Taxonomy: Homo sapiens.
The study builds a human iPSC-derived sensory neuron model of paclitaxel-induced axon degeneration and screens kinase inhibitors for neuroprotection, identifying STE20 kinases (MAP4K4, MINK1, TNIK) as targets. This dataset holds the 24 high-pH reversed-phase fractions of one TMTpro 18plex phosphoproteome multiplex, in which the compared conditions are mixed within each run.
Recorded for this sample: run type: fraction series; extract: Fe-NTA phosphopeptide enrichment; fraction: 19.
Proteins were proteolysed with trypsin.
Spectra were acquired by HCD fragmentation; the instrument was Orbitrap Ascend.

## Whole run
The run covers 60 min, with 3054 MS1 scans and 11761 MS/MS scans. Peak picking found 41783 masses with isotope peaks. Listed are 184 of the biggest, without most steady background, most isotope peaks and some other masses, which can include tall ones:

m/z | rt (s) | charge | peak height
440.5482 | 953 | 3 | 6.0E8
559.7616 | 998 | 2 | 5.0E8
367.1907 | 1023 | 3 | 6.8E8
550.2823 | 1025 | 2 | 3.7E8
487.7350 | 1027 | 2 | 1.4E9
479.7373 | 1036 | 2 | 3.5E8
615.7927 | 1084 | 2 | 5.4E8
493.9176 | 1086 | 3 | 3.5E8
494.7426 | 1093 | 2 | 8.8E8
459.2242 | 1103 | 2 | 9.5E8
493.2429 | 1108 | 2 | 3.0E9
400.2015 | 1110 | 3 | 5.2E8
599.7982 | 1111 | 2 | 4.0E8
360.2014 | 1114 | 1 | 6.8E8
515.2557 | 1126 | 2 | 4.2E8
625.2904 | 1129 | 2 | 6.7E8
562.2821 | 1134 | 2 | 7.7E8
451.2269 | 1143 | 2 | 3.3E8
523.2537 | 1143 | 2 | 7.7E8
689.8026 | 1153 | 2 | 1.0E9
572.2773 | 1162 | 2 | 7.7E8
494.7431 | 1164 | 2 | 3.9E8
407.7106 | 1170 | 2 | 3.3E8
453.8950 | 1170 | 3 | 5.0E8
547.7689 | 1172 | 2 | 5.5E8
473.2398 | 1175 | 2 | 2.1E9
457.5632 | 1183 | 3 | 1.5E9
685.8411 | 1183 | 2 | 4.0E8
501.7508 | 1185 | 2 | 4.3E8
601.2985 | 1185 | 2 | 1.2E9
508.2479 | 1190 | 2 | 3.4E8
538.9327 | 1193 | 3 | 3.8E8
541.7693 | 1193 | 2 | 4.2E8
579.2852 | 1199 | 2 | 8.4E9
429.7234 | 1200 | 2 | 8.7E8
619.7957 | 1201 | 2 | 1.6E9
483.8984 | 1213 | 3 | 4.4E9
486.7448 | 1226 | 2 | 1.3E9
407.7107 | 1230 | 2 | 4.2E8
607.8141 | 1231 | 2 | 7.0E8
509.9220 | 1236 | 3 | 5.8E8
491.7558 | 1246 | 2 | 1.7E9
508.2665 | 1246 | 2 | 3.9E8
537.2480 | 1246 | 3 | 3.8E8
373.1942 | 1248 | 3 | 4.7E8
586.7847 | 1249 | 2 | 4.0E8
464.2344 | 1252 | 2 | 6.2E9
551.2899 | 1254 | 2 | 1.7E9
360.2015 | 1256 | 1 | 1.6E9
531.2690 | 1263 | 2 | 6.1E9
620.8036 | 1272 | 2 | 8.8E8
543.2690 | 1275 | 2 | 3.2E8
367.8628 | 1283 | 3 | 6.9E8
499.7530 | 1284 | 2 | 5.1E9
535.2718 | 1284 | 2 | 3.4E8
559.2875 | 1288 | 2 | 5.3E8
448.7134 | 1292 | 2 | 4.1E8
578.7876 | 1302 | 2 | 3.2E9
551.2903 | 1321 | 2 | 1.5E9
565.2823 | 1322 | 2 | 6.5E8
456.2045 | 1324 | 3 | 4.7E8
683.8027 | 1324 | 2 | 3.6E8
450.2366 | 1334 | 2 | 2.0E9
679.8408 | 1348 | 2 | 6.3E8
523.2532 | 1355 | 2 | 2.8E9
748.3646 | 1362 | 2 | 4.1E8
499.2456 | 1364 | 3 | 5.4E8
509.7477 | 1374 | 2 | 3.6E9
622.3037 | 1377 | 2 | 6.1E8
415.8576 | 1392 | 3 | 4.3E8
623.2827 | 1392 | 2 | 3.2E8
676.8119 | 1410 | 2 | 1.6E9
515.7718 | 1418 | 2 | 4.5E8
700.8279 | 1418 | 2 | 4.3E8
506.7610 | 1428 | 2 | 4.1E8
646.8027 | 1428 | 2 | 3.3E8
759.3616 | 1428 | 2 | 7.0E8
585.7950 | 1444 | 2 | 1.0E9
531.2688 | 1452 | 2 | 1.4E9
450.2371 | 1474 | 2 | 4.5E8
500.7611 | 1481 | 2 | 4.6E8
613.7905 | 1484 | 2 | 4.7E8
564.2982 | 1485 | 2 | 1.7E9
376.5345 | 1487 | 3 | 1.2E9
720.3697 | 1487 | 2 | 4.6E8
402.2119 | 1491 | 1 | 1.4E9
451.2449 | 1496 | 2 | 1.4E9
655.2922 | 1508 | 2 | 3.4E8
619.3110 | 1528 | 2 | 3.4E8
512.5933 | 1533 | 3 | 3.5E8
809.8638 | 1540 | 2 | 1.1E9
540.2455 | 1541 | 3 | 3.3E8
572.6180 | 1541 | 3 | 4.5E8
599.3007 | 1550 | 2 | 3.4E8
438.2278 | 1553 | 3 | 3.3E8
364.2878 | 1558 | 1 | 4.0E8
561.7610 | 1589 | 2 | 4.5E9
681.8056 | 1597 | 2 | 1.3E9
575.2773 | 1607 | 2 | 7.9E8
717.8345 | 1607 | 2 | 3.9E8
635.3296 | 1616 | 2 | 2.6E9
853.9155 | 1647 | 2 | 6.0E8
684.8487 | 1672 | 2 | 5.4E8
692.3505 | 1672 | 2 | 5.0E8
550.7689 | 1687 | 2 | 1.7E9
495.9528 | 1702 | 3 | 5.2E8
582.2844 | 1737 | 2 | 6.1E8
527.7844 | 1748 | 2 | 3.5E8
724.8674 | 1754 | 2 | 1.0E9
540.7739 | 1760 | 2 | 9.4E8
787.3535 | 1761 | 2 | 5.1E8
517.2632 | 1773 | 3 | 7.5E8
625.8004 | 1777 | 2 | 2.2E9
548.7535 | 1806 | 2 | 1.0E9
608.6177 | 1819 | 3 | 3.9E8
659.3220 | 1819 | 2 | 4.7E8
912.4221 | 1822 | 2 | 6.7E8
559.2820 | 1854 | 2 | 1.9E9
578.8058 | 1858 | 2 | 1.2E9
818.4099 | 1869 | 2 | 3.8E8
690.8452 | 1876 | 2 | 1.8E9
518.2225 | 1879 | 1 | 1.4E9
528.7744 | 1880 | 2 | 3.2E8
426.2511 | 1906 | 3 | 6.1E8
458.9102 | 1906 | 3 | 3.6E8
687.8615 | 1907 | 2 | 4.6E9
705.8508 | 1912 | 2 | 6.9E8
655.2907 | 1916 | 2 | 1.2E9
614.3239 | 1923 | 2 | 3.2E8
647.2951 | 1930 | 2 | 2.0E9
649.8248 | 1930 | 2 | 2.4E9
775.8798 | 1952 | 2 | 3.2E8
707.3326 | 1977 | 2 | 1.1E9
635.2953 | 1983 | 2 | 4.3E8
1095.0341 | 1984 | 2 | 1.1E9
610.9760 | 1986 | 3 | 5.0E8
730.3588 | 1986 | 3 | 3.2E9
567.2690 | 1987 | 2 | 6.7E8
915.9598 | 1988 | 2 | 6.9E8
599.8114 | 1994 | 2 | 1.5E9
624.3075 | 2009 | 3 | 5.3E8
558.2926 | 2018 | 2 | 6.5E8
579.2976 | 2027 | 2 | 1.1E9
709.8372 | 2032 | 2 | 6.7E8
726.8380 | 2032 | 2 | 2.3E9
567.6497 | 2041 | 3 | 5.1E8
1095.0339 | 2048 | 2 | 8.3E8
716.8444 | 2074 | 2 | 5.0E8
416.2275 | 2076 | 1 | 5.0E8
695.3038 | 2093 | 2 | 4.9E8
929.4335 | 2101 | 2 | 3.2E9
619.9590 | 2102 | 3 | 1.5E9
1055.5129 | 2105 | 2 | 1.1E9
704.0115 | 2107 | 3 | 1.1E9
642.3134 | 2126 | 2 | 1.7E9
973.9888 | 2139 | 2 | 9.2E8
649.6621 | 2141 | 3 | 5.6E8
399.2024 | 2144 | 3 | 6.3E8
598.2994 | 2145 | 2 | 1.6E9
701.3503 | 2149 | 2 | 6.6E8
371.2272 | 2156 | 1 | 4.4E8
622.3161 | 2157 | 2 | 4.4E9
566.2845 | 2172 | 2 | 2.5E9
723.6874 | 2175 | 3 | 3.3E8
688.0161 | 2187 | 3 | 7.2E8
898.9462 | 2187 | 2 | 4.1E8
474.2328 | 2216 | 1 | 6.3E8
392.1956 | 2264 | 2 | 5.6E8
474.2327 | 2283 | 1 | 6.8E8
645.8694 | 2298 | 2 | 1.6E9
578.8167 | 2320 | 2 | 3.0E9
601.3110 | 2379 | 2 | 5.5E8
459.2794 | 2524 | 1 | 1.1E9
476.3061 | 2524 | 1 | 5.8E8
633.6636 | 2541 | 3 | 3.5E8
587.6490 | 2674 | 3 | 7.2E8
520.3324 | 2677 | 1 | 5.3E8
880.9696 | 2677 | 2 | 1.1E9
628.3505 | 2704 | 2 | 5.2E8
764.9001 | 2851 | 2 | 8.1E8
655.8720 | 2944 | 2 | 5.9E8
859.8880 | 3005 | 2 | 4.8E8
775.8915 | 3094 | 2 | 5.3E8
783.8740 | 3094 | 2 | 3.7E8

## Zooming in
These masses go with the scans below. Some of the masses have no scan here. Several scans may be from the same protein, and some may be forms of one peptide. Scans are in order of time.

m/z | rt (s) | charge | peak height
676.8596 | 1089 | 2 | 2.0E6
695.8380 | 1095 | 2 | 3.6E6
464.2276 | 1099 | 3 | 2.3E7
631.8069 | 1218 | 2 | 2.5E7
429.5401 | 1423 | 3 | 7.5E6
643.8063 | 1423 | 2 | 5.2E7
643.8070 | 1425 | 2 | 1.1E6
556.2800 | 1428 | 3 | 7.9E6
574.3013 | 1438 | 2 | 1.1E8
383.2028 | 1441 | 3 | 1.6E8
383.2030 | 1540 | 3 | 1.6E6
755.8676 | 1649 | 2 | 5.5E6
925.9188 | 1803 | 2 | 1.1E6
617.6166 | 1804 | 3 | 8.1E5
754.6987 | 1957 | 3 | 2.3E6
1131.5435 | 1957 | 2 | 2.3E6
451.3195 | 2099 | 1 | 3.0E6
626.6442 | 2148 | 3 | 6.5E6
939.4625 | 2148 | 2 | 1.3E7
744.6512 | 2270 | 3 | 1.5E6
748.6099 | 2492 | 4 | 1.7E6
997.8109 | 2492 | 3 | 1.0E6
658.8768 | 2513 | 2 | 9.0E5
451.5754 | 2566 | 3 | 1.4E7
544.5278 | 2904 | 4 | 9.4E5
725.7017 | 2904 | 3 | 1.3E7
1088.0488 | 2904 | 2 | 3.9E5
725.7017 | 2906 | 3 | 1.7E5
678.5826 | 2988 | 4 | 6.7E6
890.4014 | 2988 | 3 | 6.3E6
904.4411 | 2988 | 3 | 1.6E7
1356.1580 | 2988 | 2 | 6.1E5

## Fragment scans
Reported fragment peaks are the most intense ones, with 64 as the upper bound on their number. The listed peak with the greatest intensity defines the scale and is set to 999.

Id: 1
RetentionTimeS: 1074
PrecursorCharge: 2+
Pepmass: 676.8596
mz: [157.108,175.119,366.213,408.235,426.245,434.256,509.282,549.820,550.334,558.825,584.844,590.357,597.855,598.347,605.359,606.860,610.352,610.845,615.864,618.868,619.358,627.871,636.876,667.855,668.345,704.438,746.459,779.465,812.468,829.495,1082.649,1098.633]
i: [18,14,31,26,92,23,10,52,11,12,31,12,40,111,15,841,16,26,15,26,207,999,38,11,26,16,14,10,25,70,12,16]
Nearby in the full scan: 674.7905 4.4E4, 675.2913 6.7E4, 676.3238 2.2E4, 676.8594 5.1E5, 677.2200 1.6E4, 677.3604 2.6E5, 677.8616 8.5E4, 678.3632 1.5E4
Top candidate: (tmtpro)-ERRT(ph)PPGR, 99%
Protein: Peptidyl-prolyl cis-trans isomerase G (PPIG, Q13427)
Fragment assignments: 175.119 y1, 426.245 y4, 434.256 b1, 590.357 b2, 746.459 b3, 157.108 y1-H2O, 408.235 y4-H2O, 509.282 y5-H3PO4, 829.495 b4-H3PO4, 627.871 prec-H3PO4^2+, 667.855 prec-H2O^2+, 668.345 prec-NH3^2+

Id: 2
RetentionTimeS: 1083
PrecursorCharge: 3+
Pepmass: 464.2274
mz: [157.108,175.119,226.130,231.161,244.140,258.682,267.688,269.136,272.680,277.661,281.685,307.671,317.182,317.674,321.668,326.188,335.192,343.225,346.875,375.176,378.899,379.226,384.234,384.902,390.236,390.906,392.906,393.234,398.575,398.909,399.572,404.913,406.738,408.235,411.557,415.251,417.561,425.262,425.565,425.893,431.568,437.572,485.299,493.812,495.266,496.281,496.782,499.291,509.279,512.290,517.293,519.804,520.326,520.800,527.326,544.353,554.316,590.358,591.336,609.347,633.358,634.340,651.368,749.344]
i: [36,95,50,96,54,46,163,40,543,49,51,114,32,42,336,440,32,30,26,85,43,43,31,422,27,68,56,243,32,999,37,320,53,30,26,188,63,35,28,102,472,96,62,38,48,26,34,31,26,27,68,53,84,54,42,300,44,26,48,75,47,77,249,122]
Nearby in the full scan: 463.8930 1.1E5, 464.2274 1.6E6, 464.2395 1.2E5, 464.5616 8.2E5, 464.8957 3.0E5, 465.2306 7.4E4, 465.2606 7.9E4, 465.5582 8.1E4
Top candidate: (tmtpro)-RT(ph)PPGRS(ph)R, 99%
Protein: Peptidyl-prolyl cis-trans isomerase G (PPIG, Q13427)
Fragment assignments: 175.119 y1, 749.344 y6, 375.176 y6^2+, 231.161 b1^2+, 321.668 b2^2+, 157.108 y1-H2O, 244.140 y2-H3PO4, 554.316 y5-H3PO4, 277.661 y5-H3PO4^2+, 651.368 y6-H3PO4, 326.188 y6-H3PO4^2+, 544.353 b2-H3PO4, 272.680 b2-H3PO4^2+, 431.568 prec-H3PO4^3+, 408.235 PPGR internal

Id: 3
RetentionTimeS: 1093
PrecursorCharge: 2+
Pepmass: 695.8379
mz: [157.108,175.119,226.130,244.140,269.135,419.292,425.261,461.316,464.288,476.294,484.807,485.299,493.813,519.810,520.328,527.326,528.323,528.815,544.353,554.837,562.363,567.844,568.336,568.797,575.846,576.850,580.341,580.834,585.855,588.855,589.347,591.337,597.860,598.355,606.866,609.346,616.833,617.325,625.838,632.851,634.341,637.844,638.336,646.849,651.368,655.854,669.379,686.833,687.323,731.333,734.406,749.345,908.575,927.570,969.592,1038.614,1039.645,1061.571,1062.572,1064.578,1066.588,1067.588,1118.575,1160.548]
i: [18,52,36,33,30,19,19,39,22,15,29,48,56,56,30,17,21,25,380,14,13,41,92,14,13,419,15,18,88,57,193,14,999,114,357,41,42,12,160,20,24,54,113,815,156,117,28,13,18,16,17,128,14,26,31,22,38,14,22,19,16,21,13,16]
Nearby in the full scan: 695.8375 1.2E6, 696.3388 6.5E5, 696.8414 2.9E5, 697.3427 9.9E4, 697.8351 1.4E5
Top candidate: (tmtpro)-RT(ph)PPGRS(ph)R, 98%
Protein: Peptidyl-prolyl cis-trans isomerase G (PPIG, Q13427)
Fragment assignments: 175.119 y1, 749.345 y6, 461.316 b1, 157.108 y1-H2O, 244.140 y2-H3PO4, 651.368 y6-H3PO4, 731.333 y6-H2O, 544.353 b2-H3PO4, 476.294 b6-H3PO4^2+, 1118.575 b7-H3PO4, 646.849 prec-H3PO4^2+, 686.833 prec-H2O^2+, 687.323 prec-NH3^2+

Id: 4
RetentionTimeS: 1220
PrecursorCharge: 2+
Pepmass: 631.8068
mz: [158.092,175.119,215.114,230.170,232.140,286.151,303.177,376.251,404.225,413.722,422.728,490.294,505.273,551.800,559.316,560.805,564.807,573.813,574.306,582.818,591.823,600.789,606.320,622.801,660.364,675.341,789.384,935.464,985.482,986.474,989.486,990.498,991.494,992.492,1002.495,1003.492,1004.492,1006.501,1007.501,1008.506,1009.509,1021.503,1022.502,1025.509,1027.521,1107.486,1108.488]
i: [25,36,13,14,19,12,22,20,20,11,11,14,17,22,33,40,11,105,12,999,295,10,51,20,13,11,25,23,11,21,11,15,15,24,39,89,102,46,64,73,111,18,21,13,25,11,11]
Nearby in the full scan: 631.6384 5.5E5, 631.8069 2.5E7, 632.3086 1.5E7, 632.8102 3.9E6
Top candidate: (tmtpro)-ANS(ph)TTTAGR, 99%
Protein: Bromodomain-containing protein 3 (BRD3, Q15059)
Fragment assignments: 175.119 y1, 232.140 y2, 303.177 y3, 404.225 y4, 505.273 y5, 606.320 y6, 376.251 b1, 490.294 b2, 158.092 y1-NH3, 215.114 y2-NH3, 286.151 y3-NH3, 675.341 y7-H3PO4, 789.384 y8-H3PO4, 559.316 b3-H3PO4, 660.364 b4-H3PO4, 582.818 prec-H3PO4^2+, 622.801 prec-H2O^2+

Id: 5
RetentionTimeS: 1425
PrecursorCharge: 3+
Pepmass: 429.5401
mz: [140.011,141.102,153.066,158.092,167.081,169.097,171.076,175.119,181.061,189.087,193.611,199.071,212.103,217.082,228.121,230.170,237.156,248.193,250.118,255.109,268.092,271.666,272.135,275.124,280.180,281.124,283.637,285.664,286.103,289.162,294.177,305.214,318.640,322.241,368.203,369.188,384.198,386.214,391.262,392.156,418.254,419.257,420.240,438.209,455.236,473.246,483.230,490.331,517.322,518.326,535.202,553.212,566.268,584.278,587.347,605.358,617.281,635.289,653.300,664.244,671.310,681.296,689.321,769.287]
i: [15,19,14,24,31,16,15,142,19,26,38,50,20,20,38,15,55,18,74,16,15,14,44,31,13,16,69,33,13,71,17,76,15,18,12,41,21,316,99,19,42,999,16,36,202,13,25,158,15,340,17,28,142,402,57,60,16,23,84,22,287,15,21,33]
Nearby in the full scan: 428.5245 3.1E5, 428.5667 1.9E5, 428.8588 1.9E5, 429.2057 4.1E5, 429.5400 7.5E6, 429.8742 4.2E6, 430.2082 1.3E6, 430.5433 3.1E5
Top candidate: (tmtpro)-NVSES(ph)PNR, 99%
Protein: Peptidyl-prolyl cis-trans isomerase G (PPIG, Q13427)
Fragment assignments: 175.119 y1, 289.162 y2, 386.214 y3, 193.611 y3^2+, 553.212 y4, 769.287 y6, 419.257 b1, 518.326 b2, 605.358 b3, 158.092 y1-NH3, 272.135 y2-NH3, 368.203 y3-H2O, 369.188 y3-NH3, 455.236 y4-H3PO4, 535.202 y4-H2O, 228.121 y4-H3PO4^2+, 584.278 y5-H3PO4, 664.244 y5-H2O, 671.310 y6-H3PO4, 587.347 b3-H2O, 391.262 a1, 490.331 a2, 189.087 SE-CO internal, 199.071 SE-H2O internal, 212.103 PN internal, 217.082 SE internal, 305.214 cleaved tag

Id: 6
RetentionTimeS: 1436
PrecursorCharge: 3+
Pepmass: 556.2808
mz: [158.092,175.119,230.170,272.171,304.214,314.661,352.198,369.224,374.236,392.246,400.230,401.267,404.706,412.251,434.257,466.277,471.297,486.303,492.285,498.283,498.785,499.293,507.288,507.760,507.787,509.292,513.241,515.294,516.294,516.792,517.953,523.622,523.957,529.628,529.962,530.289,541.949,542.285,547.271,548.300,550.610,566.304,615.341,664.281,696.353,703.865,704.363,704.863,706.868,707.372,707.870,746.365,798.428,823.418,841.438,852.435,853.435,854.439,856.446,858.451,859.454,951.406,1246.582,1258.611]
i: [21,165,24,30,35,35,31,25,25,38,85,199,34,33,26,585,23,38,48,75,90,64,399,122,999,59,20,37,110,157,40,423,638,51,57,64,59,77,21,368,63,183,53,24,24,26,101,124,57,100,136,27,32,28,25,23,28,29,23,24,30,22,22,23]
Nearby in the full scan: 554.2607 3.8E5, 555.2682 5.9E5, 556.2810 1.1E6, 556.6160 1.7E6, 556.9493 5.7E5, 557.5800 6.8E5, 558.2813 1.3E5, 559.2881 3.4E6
Top candidate: (tmtpro)-ENS(ph)ESEK(tmtpro)R, 65%; (tmtpro)-ENSES(ph)EK(tmtpro)R, 30%
Protein: Peptidyl-prolyl cis-trans isomerase G (PPIG, Q13427)
Fragment assignments under the best match: 175.119 y1, 304.214 y2^2+, 412.251 y4^2+, 434.257 b1, 548.300 b2, 158.092 y1-NH3, 530.289 b2-H2O, 746.365 b4-H3PO4, 523.622 prec-H3PO4^3+, 550.610 prec-NH3^3+, 523.957 prec-H3PO4^3+ isotope

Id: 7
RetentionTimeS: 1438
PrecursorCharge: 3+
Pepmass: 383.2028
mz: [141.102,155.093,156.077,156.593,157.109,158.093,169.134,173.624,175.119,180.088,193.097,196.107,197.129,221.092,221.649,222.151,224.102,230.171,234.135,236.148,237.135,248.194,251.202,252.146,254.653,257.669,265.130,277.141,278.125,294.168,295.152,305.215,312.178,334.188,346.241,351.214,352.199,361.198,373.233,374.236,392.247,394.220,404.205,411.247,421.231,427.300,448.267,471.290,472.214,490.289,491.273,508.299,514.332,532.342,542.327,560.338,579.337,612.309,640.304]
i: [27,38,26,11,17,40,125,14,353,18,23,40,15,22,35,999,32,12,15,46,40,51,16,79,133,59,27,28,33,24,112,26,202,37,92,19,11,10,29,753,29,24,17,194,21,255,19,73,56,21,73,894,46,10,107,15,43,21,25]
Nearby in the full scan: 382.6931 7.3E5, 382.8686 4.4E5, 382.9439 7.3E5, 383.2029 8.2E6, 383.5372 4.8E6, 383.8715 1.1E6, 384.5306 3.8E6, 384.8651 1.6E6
Top candidate: (tmtpro)-S(ph)PAPVHR, 99%
Protein: Eukaryotic translation initiation factor 4E transporter (EIF4ENIF1, Q9NRA8)
Fragment assignments: 175.119 y1, 312.178 y2, 156.593 y2^2+, 411.247 y3, 508.299 y4, 254.653 y4^2+, 579.337 y5, 472.214 b1, 640.304 b3, 157.109 y1-H2O, 158.093 y1-NH3, 294.168 y2-H2O, 295.152 y2-NH3, 394.220 y3-NH3, 490.289 y4-H2O, 491.273 y4-NH3, 471.290 b2-H3PO4, 542.327 b3-H3PO4, 612.309 a3, 169.134 PV-CO internal, 197.129 PV internal, 237.135 VH internal, 334.188 PVH internal, 305.215 cleaved tag

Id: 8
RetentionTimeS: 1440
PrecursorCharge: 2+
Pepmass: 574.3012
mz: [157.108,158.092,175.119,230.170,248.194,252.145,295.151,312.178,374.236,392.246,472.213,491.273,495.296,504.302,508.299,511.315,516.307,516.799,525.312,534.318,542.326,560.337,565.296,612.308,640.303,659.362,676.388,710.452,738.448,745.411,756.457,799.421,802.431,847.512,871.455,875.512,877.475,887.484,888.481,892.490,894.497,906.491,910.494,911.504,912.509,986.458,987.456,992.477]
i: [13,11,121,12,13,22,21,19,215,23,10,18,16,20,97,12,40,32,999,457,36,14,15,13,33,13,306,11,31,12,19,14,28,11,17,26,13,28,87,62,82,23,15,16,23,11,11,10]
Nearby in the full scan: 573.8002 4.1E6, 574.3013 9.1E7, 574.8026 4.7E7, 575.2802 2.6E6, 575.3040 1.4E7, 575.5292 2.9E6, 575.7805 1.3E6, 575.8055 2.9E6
The same neutral mass as scan 7, at another charge and at about the same time. Shared peaks include scan 7's b1, b3, y1, y2 and y4.
Top candidate: (tmtpro)-S(ph)PAPVHR, 99%
Protein: Eukaryotic translation initiation factor 4E transporter (EIF4ENIF1, Q9NRA8)
Fragment assignments: 175.119 y1, 312.178 y2, 508.299 y4, 676.388 y6, 472.213 b1, 640.303 b3, 157.108 y1-H2O, 158.092 y1-NH3, 295.151 y2-NH3, 491.273 y4-NH3, 659.362 y6-NH3, 542.326 b3-H3PO4, 738.448 b5-H3PO4, 875.512 b6-H3PO4, 612.308 a3, 525.312 prec-H3PO4^2+, 565.296 prec-H2O^2+

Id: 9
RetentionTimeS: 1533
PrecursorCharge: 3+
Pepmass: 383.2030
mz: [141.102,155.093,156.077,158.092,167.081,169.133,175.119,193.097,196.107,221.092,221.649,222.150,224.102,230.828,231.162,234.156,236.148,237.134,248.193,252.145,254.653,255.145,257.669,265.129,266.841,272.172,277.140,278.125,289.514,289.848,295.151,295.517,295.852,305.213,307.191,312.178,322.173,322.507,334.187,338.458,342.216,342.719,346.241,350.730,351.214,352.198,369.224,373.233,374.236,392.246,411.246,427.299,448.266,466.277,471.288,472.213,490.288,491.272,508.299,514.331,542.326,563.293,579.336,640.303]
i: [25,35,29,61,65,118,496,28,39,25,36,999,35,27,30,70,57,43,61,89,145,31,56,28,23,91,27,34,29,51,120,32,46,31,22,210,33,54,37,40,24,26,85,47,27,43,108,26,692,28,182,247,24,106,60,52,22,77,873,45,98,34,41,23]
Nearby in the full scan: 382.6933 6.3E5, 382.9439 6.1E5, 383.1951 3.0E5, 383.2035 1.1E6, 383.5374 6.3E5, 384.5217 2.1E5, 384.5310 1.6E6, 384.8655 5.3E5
Same precursor as scan 7, but 2 min later. The peaks in common include that scan's b1, b3, y1, y2, y3, y4, y4^2+ and y5.
Top candidate: (tmtpro)-S(ph)PAPVHR, 99%
Protein: Eukaryotic translation initiation factor 4E transporter (EIF4ENIF1, Q9NRA8)
Fragment assignments: 175.119 y1, 312.178 y2, 411.246 y3, 508.299 y4, 254.653 y4^2+, 579.336 y5, 472.213 b1, 640.303 b3, 158.092 y1-NH3, 295.151 y2-NH3, 490.288 y4-H2O, 491.272 y4-NH3, 471.288 b2-H3PO4, 542.326 b3-H3PO4, 334.187 PVH internal, 305.213 cleaved tag

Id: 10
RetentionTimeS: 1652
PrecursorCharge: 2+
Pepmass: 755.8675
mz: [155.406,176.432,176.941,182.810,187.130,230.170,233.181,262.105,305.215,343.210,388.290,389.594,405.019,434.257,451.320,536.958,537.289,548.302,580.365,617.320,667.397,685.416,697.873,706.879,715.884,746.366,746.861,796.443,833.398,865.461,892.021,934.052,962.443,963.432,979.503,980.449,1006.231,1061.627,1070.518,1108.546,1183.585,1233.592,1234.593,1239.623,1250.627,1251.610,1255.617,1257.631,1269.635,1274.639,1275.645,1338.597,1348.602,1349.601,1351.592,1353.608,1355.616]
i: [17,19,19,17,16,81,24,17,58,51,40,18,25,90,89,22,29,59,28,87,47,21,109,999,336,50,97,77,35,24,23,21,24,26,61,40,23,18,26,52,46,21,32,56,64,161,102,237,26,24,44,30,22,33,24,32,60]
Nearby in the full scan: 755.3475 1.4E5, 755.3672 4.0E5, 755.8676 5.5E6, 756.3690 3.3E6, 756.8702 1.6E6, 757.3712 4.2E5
Top candidate: (tmtpro)-ENS(ph)ESEK(tmtpro), 99%
Protein: Peptidyl-prolyl cis-trans isomerase G (PPIG, Q13427)
Fragment assignments: 451.320 y1, 580.365 y2, 667.397 y3, 796.443 y4, 963.432 y5, 434.257 b1, 548.302 b2, 865.461 y5-H3PO4, 979.503 y6-H3PO4, 617.320 b3-H3PO4, 746.366 b4-H3PO4, 833.398 b5-H3PO4, 962.443 b6-H3PO4, 706.879 prec-H3PO4^2+, 746.861 prec-H2O^2+, 305.215 cleaved tag

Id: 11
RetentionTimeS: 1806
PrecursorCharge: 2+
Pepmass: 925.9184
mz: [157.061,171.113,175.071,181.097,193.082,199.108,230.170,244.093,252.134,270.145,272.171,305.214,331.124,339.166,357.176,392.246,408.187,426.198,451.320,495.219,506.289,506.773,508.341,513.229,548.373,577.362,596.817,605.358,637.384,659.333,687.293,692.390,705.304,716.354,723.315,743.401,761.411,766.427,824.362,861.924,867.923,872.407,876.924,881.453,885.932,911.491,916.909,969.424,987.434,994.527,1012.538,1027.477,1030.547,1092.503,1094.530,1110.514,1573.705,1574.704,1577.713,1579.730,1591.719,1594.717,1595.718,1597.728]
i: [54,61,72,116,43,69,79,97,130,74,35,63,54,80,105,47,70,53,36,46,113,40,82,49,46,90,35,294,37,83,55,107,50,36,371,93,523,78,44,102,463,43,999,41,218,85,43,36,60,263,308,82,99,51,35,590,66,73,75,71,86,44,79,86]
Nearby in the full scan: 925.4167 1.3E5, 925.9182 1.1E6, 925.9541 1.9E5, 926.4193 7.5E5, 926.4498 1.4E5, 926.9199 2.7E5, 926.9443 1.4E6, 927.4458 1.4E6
Top candidate: (tmtpro)-SNVSS(ph)PATPTASSSSS, 98%
Protein: TP53-binding protein 1 (TP53BP1, Q12888)
Fragment assignments: 193.082 y2, 723.315 y8, 824.362 y9, 392.246 b1, 506.289 b2, 605.358 b3, 692.390 b4, 1027.477 b7, 175.071 y2-H2O, 705.304 y8-H2O, 761.411 b5-H3PO4, 1030.547 b8-H3PO4, 1110.514 b8-H2O, 577.362 a3, 876.924 prec-H3PO4^2+, 916.909 prec-H2O^2+, 171.113 TP-CO internal, 181.097 TP-H2O internal, 199.108 TP internal, 252.134 PAT-H2O internal, 270.145 PAT internal, 357.176 PTAS internal, 305.214 cleaved tag

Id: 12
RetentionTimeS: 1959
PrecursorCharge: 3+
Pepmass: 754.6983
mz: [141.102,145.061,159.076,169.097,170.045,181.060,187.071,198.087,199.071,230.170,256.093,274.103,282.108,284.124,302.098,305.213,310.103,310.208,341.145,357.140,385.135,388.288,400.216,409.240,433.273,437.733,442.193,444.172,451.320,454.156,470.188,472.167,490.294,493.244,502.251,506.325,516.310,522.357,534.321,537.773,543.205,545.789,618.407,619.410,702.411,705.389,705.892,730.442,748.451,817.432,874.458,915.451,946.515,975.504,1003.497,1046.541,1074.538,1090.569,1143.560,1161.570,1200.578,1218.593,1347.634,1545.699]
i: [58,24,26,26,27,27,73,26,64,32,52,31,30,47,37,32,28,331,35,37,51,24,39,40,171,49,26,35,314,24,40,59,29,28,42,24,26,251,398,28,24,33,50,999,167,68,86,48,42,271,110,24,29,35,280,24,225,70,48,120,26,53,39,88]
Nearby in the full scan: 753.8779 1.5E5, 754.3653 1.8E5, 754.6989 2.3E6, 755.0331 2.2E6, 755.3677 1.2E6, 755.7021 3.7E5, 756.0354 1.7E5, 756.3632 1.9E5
Top candidate: (tmtpro)-QTPADGEASGES(ph)EPAK(tmtpro), 99%
Protein: Solute carrier family 12 member 2 (SLC12A2, P55011)
Fragment assignments: 451.320 y1, 522.357 y2, 619.410 y3, 310.208 y3^2+, 748.451 y4, 915.451 y5, 433.273 b1, 534.321 b2, 702.411 b4, 817.432 b5, 874.458 b6, 1003.497 b7, 1074.538 b8, 1161.570 b9, 1218.593 b10, 1347.634 b11, 730.442 y4-H2O, 409.240 y5-H3PO4^2+, 946.515 y6-H3PO4, 1090.569 y8-H3PO4, 545.789 y8-H3PO4^2+, 516.310 b2-H2O, 1143.560 b9-H2O, 1200.578 b10-H2O, 1545.699 b13-H3PO4, 506.325 a2, 975.504 a7, 1046.541 a8, 141.102 PA-CO internal, 145.061 SG internal, 159.076 AS internal, 169.097 PA internal, 187.071 AD internal, 256.093 SGE-H2O internal, 274.103 SGE internal, 284.124 PAD internal, 302.098 DGE internal, 341.145 PADG internal, 470.188 PADGE internal, 305.213 cleaved tag

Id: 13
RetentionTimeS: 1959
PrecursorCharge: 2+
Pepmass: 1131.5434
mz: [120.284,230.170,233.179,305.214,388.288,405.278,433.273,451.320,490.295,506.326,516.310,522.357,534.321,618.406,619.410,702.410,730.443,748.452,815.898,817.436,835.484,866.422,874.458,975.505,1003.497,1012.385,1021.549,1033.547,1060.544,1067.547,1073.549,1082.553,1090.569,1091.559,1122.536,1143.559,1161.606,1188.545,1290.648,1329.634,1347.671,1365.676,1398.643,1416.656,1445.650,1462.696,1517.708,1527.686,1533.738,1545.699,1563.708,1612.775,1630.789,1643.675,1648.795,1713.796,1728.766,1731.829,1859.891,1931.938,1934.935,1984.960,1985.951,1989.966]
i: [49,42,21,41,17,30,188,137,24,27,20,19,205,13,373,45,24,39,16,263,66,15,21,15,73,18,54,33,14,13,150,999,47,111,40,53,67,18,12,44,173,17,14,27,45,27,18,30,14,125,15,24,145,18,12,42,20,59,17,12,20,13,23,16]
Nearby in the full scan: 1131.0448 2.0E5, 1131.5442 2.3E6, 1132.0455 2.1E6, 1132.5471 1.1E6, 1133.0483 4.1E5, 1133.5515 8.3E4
Same neutral mass as scan 12, at another charge and at about the same time. A modification may sit on another residue here, which would move the fragments between the two sites. Shared peaks include that scan's b4, b5, b6, b7, y1, y2, y3 and y4.
Top candidate: (tmtpro)-QTPADGEAS(ph)GESEPAK(tmtpro), 99%
Protein: Solute carrier family 12 member 2 (SLC12A2, P55011)
Fragment assignments: 451.320 y1, 522.357 y2, 619.410 y3, 748.452 y4, 835.484 y5, 1021.549 y7, 1188.545 y8, 1445.650 y11, 1728.766 y14, 433.273 b1, 534.321 b2, 702.410 b4, 817.436 b5, 874.458 b6, 1003.497 b7, 1643.675 b13, 730.443 y4-H2O, 1090.569 y8-H3PO4, 1161.606 y9-H3PO4, 1290.648 y10-H3PO4, 1347.671 y11-H3PO4, 1462.696 y12-H3PO4, 1533.738 y13-H3PO4, 1630.789 y14-H3PO4, 815.898 y14-H3PO4^2+, 1731.829 y15-H3PO4, 866.422 y15-H3PO4^2+, 516.310 b2-H2O, 1143.559 b9-H3PO4, 1329.634 b11-H3PO4, 1416.656 b12-H3PO4, 1545.699 b13-H3PO4, 1713.796 b15-H3PO4, 405.278 a1, 506.326 a2, 975.505 a7, 1082.553 prec-H3PO4^2+, 1122.536 prec-H2O^2+, 305.214 cleaved tag

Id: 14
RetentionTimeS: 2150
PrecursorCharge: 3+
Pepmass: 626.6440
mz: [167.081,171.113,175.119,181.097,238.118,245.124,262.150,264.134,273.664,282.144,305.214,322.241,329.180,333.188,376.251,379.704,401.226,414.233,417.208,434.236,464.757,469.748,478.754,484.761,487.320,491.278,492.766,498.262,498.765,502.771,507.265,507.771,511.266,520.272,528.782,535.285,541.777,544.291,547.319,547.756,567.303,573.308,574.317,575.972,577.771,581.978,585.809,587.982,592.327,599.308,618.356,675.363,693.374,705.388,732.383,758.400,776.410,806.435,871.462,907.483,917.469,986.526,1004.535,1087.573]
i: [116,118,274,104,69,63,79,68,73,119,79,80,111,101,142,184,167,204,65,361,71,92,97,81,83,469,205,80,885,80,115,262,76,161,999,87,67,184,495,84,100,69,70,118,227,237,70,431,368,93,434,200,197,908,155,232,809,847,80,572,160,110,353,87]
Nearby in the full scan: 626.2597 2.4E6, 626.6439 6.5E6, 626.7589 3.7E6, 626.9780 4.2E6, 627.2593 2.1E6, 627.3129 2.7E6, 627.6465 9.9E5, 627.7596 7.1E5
Top candidate: (tmtpro)-ADTTT(ph)PTTSAITASR, 99%
Protein: Bromodomain-containing protein 3 (BRD3, Q15059)
Fragment assignments: 175.119 y1, 262.150 y2, 333.188 y3, 434.236 y4, 547.319 y5, 618.356 y6, 705.388 y7, 806.435 y8, 907.483 y9, 1004.535 y10, 502.771 y10^2+, 376.251 b1, 491.278 b2, 592.327 b3, 693.374 b4, 245.124 y2-NH3, 417.208 y4-NH3, 986.526 y10-H2O, 1087.573 y11-H3PO4, 544.291 y11-H3PO4^2+, 574.317 b3-H2O, 675.363 b4-H2O, 776.410 b5-H3PO4, 305.214 cleaved tag

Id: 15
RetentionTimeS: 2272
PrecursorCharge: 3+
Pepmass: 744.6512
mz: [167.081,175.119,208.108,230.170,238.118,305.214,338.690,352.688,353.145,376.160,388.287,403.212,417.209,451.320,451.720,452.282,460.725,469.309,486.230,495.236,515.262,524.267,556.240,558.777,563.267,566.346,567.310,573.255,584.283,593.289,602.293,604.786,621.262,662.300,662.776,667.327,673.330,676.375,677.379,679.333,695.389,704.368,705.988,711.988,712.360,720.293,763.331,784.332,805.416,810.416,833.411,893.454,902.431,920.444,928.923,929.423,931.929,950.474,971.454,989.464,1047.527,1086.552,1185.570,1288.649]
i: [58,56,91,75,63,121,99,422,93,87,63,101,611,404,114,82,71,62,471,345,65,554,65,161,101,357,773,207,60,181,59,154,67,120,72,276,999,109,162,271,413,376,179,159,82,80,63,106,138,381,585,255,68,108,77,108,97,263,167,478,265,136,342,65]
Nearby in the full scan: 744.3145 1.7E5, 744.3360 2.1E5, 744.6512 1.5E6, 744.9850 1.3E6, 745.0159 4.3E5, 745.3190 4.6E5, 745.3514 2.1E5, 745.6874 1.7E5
Top candidate: (tmtpro)-FDHESS(ph)PGT(ph)DEDK(tmtpro), 98%
Protein: Peptidyl-prolyl cis-trans isomerase G (PPIG, Q13427)
Fragment assignments: 451.320 y1, 566.346 y2, 695.389 y3, 810.416 y4, 573.255 y7^2+, 452.282 b1, 567.310 b2, 704.368 b3, 352.688 b3^2+, 833.411 b4, 417.209 b4^2+, 920.444 b5, 460.725 b5^2+, 621.262 b8^2+, 677.379 y3-H2O, 893.454 y5-H3PO4, 950.474 y6-H3PO4, 1047.527 y7-H3PO4, 524.267 y7-H3PO4^2+, 784.332 y11-H3PO4^2+, 902.431 b5-H2O, 451.720 b5-H2O^2+, 989.464 b6-H3PO4, 495.236 b6-H3PO4^2+, 662.776 b9-H3PO4^2+, 720.293 b10-H3PO4^2+, 676.375 a3, 805.416 a4, 711.988 prec-H3PO4^3+, 305.214 cleaved tag

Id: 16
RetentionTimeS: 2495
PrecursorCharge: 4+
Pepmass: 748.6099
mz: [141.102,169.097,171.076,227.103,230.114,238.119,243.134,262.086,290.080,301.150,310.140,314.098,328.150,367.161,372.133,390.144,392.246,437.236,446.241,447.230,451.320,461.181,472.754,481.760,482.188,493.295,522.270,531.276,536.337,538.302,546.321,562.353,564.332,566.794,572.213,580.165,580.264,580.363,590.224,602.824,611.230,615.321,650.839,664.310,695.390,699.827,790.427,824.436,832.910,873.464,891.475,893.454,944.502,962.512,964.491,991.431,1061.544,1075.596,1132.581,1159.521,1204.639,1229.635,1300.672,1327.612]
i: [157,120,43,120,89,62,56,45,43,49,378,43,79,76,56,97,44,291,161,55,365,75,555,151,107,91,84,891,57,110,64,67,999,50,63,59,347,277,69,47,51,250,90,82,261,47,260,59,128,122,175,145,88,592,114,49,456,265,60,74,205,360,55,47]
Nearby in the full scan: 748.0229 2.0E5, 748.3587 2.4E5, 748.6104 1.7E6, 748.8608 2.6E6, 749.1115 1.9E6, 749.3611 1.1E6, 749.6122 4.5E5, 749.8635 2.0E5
Top candidate: (tmtpro)-STAPETAIEC(cam)TQAPAPAS(ph)EDEK(tmtpro), 99%
Protein: Chromodomain-helicase-DNA-binding protein 4 (CHD4, Q14839)
Fragment assignments: 451.320 y1, 580.363 y2, 695.390 y3, 824.436 y4, 991.431 y5, 1159.521 y7, 580.264 y7^2+, 1327.612 y9, 664.310 y9^2+, 699.827 y10^2+, 392.246 b1, 493.295 b2, 564.332 b3, 790.427 b5, 891.475 b6, 962.512 b7, 1075.596 b8, 1204.639 b9, 562.353 y2-H2O, 893.454 y5-H3PO4, 447.230 y5-H3PO4^2+, 964.491 y6-H3PO4, 1061.544 y7-H3PO4, 531.276 y7-H3PO4^2+, 1132.581 y8-H3PO4, 566.794 y8-H3PO4^2+, 1229.635 y9-H3PO4, 615.321 y9-H3PO4^2+, 1300.672 y10-H3PO4, 650.839 y10-H3PO4^2+, 546.321 b3-H2O, 873.464 b6-H2O, 944.502 b7-H2O, 536.337 a3, 141.102 AP-CO internal, 169.097 AP internal, 227.103 PE internal, 230.114 TQ internal, 243.134 IE internal, 262.086 C(cam)T internal, 290.080 EC(cam) internal, 301.150 TQA internal, 310.140 PET-H2O internal, 328.150 PET internal, 372.133 C(cam)TQ-H2O internal, 390.144 C(cam)TQ internal, 461.181 C(cam)TQA internal, 580.165 PAS(ph)ED internal

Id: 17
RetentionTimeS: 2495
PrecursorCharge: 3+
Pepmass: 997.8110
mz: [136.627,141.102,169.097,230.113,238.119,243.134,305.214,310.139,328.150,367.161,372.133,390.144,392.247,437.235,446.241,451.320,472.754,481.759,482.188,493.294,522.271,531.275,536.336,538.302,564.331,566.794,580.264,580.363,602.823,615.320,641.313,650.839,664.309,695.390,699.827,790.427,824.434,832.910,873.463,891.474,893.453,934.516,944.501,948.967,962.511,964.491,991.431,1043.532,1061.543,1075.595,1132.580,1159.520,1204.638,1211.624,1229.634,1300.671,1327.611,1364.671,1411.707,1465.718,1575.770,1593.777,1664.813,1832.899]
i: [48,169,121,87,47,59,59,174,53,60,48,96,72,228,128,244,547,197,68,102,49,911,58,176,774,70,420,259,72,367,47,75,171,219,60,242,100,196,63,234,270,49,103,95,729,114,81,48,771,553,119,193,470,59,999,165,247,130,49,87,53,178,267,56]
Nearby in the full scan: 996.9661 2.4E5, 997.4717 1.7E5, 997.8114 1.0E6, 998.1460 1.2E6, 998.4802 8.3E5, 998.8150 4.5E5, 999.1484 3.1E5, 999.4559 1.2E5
Same neutral mass as scan 16, in a different charge state and at about the same time. Recurring here: that scan's y3, y4, y5, y7, y7^2+, y9, y9^2+ and y10^2+.
Top candidate: (tmtpro)-STAPETAIEC(cam)TQAPAPAS(ph)EDEK(tmtpro), 99%
Protein: Chromodomain-helicase-DNA-binding protein 4 (CHD4, Q14839)
Fragment assignments: 451.320 y1, 580.363 y2, 695.390 y3, 824.434 y4, 991.431 y5, 1159.520 y7, 580.264 y7^2+, 1327.611 y9, 664.309 y9^2+, 699.827 y10^2+, 392.247 b1, 493.294 b2, 564.331 b3, 790.427 b5, 891.474 b6, 962.511 b7, 1075.595 b8, 1204.638 b9, 1364.671 b10, 1465.718 b11, 1593.777 b12, 1664.813 b13, 1832.899 b15, 893.453 y5-H3PO4, 964.491 y6-H3PO4, 1061.543 y7-H3PO4, 531.275 y7-H3PO4^2+, 1132.580 y8-H3PO4, 566.794 y8-H3PO4^2+, 1229.634 y9-H3PO4, 615.320 y9-H3PO4^2+, 1300.671 y10-H3PO4, 650.839 y10-H3PO4^2+, 873.463 b6-H2O, 944.501 b7-H2O, 1575.770 b12-H2O, 536.336 a3, 934.516 a7, 141.102 AP-CO internal, 169.097 AP internal, 230.113 TQ internal, 243.134 IE internal, 310.139 PET-H2O internal, 328.150 PET internal, 372.133 C(cam)TQ-H2O internal, 390.144 C(cam)TQ internal, 641.313 PETAIE internal, 305.214 cleaved tag

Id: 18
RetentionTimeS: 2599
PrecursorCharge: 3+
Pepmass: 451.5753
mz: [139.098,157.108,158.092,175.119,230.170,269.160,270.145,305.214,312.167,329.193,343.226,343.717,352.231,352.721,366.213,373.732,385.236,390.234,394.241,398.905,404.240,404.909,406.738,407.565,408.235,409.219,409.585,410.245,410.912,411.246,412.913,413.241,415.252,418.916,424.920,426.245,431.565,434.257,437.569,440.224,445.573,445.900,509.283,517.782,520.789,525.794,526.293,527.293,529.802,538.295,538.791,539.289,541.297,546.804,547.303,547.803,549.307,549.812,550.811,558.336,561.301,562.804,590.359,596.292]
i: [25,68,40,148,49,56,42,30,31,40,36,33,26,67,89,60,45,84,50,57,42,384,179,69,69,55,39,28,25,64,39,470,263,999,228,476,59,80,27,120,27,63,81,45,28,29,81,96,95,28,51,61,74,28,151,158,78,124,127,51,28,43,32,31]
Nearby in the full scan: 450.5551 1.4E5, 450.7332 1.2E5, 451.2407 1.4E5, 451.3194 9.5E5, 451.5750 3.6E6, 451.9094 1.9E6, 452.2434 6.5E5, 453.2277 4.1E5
The same neutral mass as scan 1, at another charge, but 25 min later. The peaks in common include scan 1's b1, b2, y1 and y4.
Top candidate: (tmtpro)-ERRT(ph)PPGR, 99%
Protein: Peptidyl-prolyl cis-trans isomerase G (PPIG, Q13427)
Fragment assignments: 175.119 y1, 329.193 y3, 426.245 y4, 434.257 b1, 590.359 b2, 373.732 b3^2+, 157.108 y1-H2O, 158.092 y1-NH3, 312.167 y3-NH3, 408.235 y4-H2O, 409.219 y4-NH3, 509.283 y5-H3PO4, 411.246 y7-H3PO4^2+, 415.252 b4-H3PO4^2+, 418.916 prec-H3PO4^3+, 445.573 prec-H2O^3+, 445.900 prec-NH3^3+, 305.214 cleaved tag

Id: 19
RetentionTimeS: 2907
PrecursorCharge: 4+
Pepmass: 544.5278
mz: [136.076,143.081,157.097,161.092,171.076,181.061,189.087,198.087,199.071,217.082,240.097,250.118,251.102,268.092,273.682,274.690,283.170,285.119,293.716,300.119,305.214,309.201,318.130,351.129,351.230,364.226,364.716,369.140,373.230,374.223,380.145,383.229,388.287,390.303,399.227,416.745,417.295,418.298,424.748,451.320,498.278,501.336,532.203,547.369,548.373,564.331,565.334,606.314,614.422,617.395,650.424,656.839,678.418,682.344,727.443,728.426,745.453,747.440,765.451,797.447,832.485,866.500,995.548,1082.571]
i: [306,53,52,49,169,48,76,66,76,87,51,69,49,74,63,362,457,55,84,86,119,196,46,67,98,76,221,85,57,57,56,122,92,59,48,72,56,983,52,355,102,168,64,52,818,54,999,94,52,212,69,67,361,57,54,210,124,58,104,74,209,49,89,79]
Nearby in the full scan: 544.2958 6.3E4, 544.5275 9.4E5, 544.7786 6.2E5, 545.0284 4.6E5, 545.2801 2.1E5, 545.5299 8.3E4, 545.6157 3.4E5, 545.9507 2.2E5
Top candidate: (tmtpro)-LM(ox)LSTSEYSQS(ph)PK(tmtpro), 99%
Protein: TP53-binding protein 1 (TP53BP1, Q12888)
Fragment assignments: 451.320 y1, 548.373 y2, 274.690 y2^2+, 418.298 b1, 565.334 b2, 678.418 b3, 765.451 b4, 866.500 b5, 1082.571 b7, 617.395 y3-H3PO4, 309.201 y3-H3PO4^2+, 745.453 y4-H3PO4, 373.230 y4-H3PO4^2+, 832.485 y5-H3PO4, 416.745 y5-H3PO4^2+, 995.548 y6-H3PO4, 498.278 y6-H3PO4^2+, 606.314 y8-H3PO4^2+, 656.839 y9-H3PO4^2+, 501.336 b2-CH4SO, 614.422 b3-CH4SO, 747.440 b4-H2O, 390.303 a1, 650.424 a3, 161.092 ST-CO internal, 171.076 ST-H2O internal, 189.087 ST internal, 199.071 SE-H2O internal, 217.082 SE internal, 251.102 YS internal, 300.119 TSE-H2O internal, 318.130 TSE internal, 380.145 SEY internal, 136.076 immonium Y, 305.214 cleaved tag

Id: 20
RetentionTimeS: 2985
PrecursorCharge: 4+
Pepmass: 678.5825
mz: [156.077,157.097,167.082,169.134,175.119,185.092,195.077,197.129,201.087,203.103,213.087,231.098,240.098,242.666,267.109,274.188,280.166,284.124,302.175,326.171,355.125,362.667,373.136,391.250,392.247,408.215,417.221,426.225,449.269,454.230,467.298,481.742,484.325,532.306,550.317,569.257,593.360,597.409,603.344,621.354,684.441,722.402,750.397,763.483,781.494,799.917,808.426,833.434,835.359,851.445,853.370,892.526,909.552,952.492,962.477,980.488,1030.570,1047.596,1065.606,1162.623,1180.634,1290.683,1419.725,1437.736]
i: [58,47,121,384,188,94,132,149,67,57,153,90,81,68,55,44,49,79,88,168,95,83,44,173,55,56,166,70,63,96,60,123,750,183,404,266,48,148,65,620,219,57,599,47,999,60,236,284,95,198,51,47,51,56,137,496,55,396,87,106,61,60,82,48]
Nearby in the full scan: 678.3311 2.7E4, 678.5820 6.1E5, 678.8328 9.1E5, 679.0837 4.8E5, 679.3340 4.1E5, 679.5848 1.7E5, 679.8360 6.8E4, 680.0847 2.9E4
Top candidate: (tmtpro)-SGTAETEPVEQDSS(ph)QPSLPLVR, 55%; (tmtpro)-SGTAETEPVEQDS(ph)SQPSLPLVR, 40%
Protein: TP53-binding protein 1 (TP53BP1, Q12888)
Fragment assignments under the best match: 175.119 y1, 274.188 y2, 484.325 y4, 242.666 y4^2+, 597.409 y5, 684.441 y6, 781.494 y7, 391.250 y7^2+, 909.552 y8, 392.247 b1, 449.269 b2, 550.317 b3, 621.354 b4, 750.397 b5, 851.445 b6, 980.488 b7, 467.298 y4-NH3, 763.483 y7-H2O, 892.526 y8-NH3, 1065.606 y10-H3PO4, 1180.634 y11-H3PO4, 1437.736 y13-H3PO4, 532.306 b3-H2O, 603.344 b4-H2O, 833.434 b6-H2O, 962.477 b7-H2O, 593.360 a4, 722.402 a5, 952.492 a7, 157.097 PS-CO internal, 167.082 PS-H2O internal, 169.134 PV-CO internal, 185.092 PS internal, 197.129 PV internal, 201.087 AE internal, 203.103 ET-CO internal, 213.087 ET-H2O internal, 231.098 ET internal, 326.171 EPV internal, 355.125 EQD-H2O internal, 373.136 EQD internal, 454.230 PVEQ internal, 569.257 PVEQD internal

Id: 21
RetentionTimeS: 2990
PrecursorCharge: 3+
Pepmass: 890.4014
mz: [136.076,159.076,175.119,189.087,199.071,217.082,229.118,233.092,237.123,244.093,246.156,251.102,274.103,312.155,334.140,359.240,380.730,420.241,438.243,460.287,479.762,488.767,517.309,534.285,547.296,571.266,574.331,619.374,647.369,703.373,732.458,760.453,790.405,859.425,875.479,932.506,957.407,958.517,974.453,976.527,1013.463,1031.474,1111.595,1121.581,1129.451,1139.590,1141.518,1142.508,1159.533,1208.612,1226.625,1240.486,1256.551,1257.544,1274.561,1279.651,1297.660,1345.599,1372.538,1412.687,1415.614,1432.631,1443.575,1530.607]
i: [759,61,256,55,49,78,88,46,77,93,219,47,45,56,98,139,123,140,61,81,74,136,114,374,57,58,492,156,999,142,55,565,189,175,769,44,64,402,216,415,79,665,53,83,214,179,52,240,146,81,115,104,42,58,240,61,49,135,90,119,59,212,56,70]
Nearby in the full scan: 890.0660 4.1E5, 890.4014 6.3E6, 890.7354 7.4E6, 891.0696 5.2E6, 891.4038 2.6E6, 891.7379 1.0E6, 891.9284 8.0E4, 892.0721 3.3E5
Top candidate: (tmtpro)-DNLLDTYSADQGDS(ph)SEGGTLAR, 95%
Protein: Sulfhydryl oxidase 2 (QSOX2, Q6ZRP7)
Fragment assignments: 175.119 y1, 246.156 y2, 359.240 y3, 460.287 y4, 517.309 y5, 574.331 y6, 703.373 y7, 790.405 y8, 957.407 y9, 1129.451 y11, 1372.538 y13, 1443.575 y14, 1530.607 y15, 420.241 b1, 534.285 b2, 647.369 b3, 760.453 b4, 875.479 b5, 976.527 b6, 1139.590 b7, 1226.625 b8, 1297.660 b9, 1412.687 b10, 859.425 y9-H3PO4, 974.453 y10-H3PO4, 1031.474 y11-H3PO4, 1159.533 y12-H3PO4, 1240.486 y12-NH3, 1274.561 y13-H3PO4, 1345.599 y14-H3PO4, 1432.631 y15-H3PO4, 958.517 b6-H2O, 1121.581 b7-H2O, 1208.612 b8-H2O, 1279.651 b9-H2O, 619.374 a3, 732.458 a4, 1111.595 a7, 159.076 SA internal, 189.087 DT-CO internal, 199.071 DT-H2O internal, 217.082 DT internal, 229.118 LD internal, 233.092 YS-H2O internal, 244.093 DQ internal, 251.102 YS internal, 274.103 SAD internal, 136.076 immonium Y

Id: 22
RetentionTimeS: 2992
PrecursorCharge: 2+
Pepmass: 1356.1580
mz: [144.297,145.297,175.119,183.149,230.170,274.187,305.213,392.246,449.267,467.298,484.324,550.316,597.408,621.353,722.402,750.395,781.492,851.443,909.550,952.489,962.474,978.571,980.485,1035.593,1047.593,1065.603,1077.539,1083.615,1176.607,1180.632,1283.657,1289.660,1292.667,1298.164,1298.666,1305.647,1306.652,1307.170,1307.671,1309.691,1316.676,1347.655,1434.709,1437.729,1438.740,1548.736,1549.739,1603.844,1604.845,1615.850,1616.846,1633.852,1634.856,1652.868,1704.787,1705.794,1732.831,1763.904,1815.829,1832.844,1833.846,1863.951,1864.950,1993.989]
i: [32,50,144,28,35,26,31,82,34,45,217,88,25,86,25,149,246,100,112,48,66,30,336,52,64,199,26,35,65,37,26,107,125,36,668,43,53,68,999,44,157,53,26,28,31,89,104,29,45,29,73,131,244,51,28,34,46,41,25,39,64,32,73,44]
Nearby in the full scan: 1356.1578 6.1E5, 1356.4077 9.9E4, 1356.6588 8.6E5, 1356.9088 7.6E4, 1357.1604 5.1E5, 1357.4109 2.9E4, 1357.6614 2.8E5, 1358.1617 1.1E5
Top candidate: (tmtpro)-SGTAETEPVEQDSS(ph)QPSLPLVR, 90%; (tmtpro)-SGTAETEPVEQDS(ph)SQPSLPLVR, 10%
Protein: TP53-binding protein 1 (TP53BP1, Q12888)
Fragment assignments under the best match: 175.119 y1, 274.187 y2, 484.324 y4, 597.408 y5, 781.492 y7, 909.550 y8, 392.246 b1, 449.267 b2, 550.316 b3, 621.353 b4, 750.395 b5, 851.443 b6, 980.485 b7, 1077.539 b8, 1176.607 b9, 1305.647 b10, 1548.736 b12, 467.298 y4-NH3, 978.571 y9-H3PO4, 1065.603 y10-H3PO4, 1180.632 y11-H3PO4, 1437.729 y13-H3PO4, 1633.852 y15-H3PO4, 1863.951 y17-H3PO4, 962.474 b7-H2O, 1704.787 b14-H3PO4, 1832.844 b15-H3PO4, 722.402 a5, 952.489 a7, 1307.170 prec-H3PO4^2+, 1347.655 prec-NH3^2+, 305.213 cleaved tag, 1306.652 b10 isotope, 1438.740 y13-H3PO4 isotope, 1549.739 b12 isotope, 1634.856 y15-H3PO4 isotope, 1705.794 b14-H3PO4 isotope, 1833.846 b15-H3PO4 isotope

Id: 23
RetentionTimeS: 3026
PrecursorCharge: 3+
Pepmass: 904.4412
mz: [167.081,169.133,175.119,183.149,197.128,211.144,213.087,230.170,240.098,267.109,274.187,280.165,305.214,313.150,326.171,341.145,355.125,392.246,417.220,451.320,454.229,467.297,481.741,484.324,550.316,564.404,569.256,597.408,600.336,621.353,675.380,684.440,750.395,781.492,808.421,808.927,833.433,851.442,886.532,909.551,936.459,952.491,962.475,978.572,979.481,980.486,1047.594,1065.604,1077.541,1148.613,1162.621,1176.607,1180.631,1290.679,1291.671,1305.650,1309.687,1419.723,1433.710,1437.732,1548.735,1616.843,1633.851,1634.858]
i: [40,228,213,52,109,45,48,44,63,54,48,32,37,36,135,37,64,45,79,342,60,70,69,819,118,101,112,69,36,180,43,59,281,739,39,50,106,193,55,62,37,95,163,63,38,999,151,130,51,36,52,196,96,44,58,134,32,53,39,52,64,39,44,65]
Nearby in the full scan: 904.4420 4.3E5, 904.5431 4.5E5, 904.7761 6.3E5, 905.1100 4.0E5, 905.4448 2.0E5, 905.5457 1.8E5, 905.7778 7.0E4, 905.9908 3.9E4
The same neutral mass as scan 22, at another charge. The peaks in common include that scan's b10, b12, y1, y2, y4, y5, y7 and y8.
Top candidate: (tmtpro)-SGTAETEPVEQDSS(ph)QPSLPLVR, 90%; (tmtpro)-SGTAETEPVEQDS(ph)SQPSLPLVR, 10%
Protein: TP53-binding protein 1 (TP53BP1, Q12888)
Fragment assignments under the best match: 175.119 y1, 274.187 y2, 484.324 y4, 597.408 y5, 684.440 y6, 781.492 y7, 909.551 y8, 392.246 b1, 550.316 b3, 621.353 b4, 750.395 b5, 851.442 b6, 980.486 b7, 1077.541 b8, 1176.607 b9, 1305.650 b10, 1433.710 b11, 1548.735 b12, 467.297 y4-NH3, 978.572 y9-H3PO4, 1065.604 y10-H3PO4, 1180.631 y11-H3PO4, 1437.732 y13-H3PO4, 1633.851 y15-H3PO4, 833.433 b6-H2O, 962.475 b7-H2O, 952.491 a7, 1148.613 a9, 169.133 PV-CO internal, 183.149 LP-CO internal, 197.128 PV internal, 211.144 LP internal, 313.150 QPS internal, 326.171 EPV internal, 454.229 PVEQ internal, 569.256 PVEQD internal, 305.214 cleaved tag, 1634.858 y15-H3PO4 isotope

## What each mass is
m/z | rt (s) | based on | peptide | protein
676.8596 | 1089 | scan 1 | (tmtpro)-ERRT(ph)PPGR | PPIG
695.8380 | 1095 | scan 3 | (tmtpro)-RT(ph)PPGRS(ph)R | PPIG
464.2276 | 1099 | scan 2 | (tmtpro)-RT(ph)PPGRS(ph)R | PPIG
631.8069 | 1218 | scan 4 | (tmtpro)-ANS(ph)TTTAGR | BRD3
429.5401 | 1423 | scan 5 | (tmtpro)-NVSES(ph)PNR | PPIG
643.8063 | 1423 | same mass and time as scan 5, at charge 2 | (tmtpro)-NVSES(ph)PNR | PPIG
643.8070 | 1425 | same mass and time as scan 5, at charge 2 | (tmtpro)-NVSES(ph)PNR | PPIG
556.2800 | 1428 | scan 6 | (tmtpro)-ENS(ph)ESEK(tmtpro)R (site uncertain) | PPIG
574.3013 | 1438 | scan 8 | (tmtpro)-S(ph)PAPVHR | EIF4ENIF1
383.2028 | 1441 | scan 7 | (tmtpro)-S(ph)PAPVHR | EIF4ENIF1
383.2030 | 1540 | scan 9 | (tmtpro)-S(ph)PAPVHR | EIF4ENIF1
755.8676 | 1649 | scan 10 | (tmtpro)-ENS(ph)ESEK(tmtpro) | PPIG
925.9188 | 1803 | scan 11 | (tmtpro)-SNVSS(ph)PATPTASSSSS | TP53BP1
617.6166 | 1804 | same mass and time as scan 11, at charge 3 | (tmtpro)-SNVSS(ph)PATPTASSSSS | TP53BP1
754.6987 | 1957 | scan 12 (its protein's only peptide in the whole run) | (tmtpro)-QTPADGEASGES(ph)EPAK(tmtpro) | SLC12A2 (rests on one peptide)
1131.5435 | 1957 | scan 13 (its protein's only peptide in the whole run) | (tmtpro)-QTPADGEAS(ph)GESEPAK(tmtpro) | SLC12A2 (rests on one peptide)
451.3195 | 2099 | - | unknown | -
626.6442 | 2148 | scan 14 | (tmtpro)-ADTTT(ph)PTTSAITASR | BRD3
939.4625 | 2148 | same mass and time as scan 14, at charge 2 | (tmtpro)-ADTTT(ph)PTTSAITASR | BRD3
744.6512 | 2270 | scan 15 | (tmtpro)-FDHESS(ph)PGT(ph)DEDK(tmtpro) | PPIG
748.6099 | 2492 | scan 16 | (tmtpro)-STAPETAIEC(cam)TQAPAPAS(ph)EDEK(tmtpro) | CHD4
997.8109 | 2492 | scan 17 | (tmtpro)-STAPETAIEC(cam)TQAPAPAS(ph)EDEK(tmtpro) | CHD4
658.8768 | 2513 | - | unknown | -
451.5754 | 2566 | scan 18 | (tmtpro)-ERRT(ph)PPGR | PPIG
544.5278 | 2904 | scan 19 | (tmtpro)-LM(ox)LSTSEYSQS(ph)PK(tmtpro) | TP53BP1
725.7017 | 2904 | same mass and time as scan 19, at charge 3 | (tmtpro)-LM(ox)LSTSEYSQS(ph)PK(tmtpro) | TP53BP1
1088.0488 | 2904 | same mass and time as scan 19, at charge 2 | (tmtpro)-LM(ox)LSTSEYSQS(ph)PK(tmtpro) | TP53BP1
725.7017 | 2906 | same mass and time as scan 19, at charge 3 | (tmtpro)-LM(ox)LSTSEYSQS(ph)PK(tmtpro) | TP53BP1
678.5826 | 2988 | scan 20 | (tmtpro)-SGTAETEPVEQDSS(ph)QPSLPLVR (site uncertain) | TP53BP1
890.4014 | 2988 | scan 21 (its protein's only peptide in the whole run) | (tmtpro)-DNLLDTYSADQGDS(ph)SEGGTLAR | QSOX2 (rests on one peptide)
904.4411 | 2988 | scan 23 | (tmtpro)-SGTAETEPVEQDSS(ph)QPSLPLVR (site uncertain) | TP53BP1
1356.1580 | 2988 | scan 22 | (tmtpro)-SGTAETEPVEQDSS(ph)QPSLPLVR (site uncertain) | TP53BP1

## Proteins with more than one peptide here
- Scans 1, 2, 3, 5, 6, 10, 15 and 18: 6 peptides of Peptidyl-prolyl cis-trans isomerase G (PPIG, Q13427). These scans cover residues 411-418, 608-617, 656-663 and 740-752 of its 754 residues.
- Scans 4 and 14: 2 peptides of Bromodomain-containing protein 3 (BRD3, Q15059). These scans cover residues 246-260 and 540-548 of its 726 residues.
- Scans 11, 19, 20, 22 and 23: 3 peptides of TP53-binding protein 1 (TP53BP1, Q12888). These scans cover residues 515-527, 818-839 and 1631-1646 of its 1972 residues.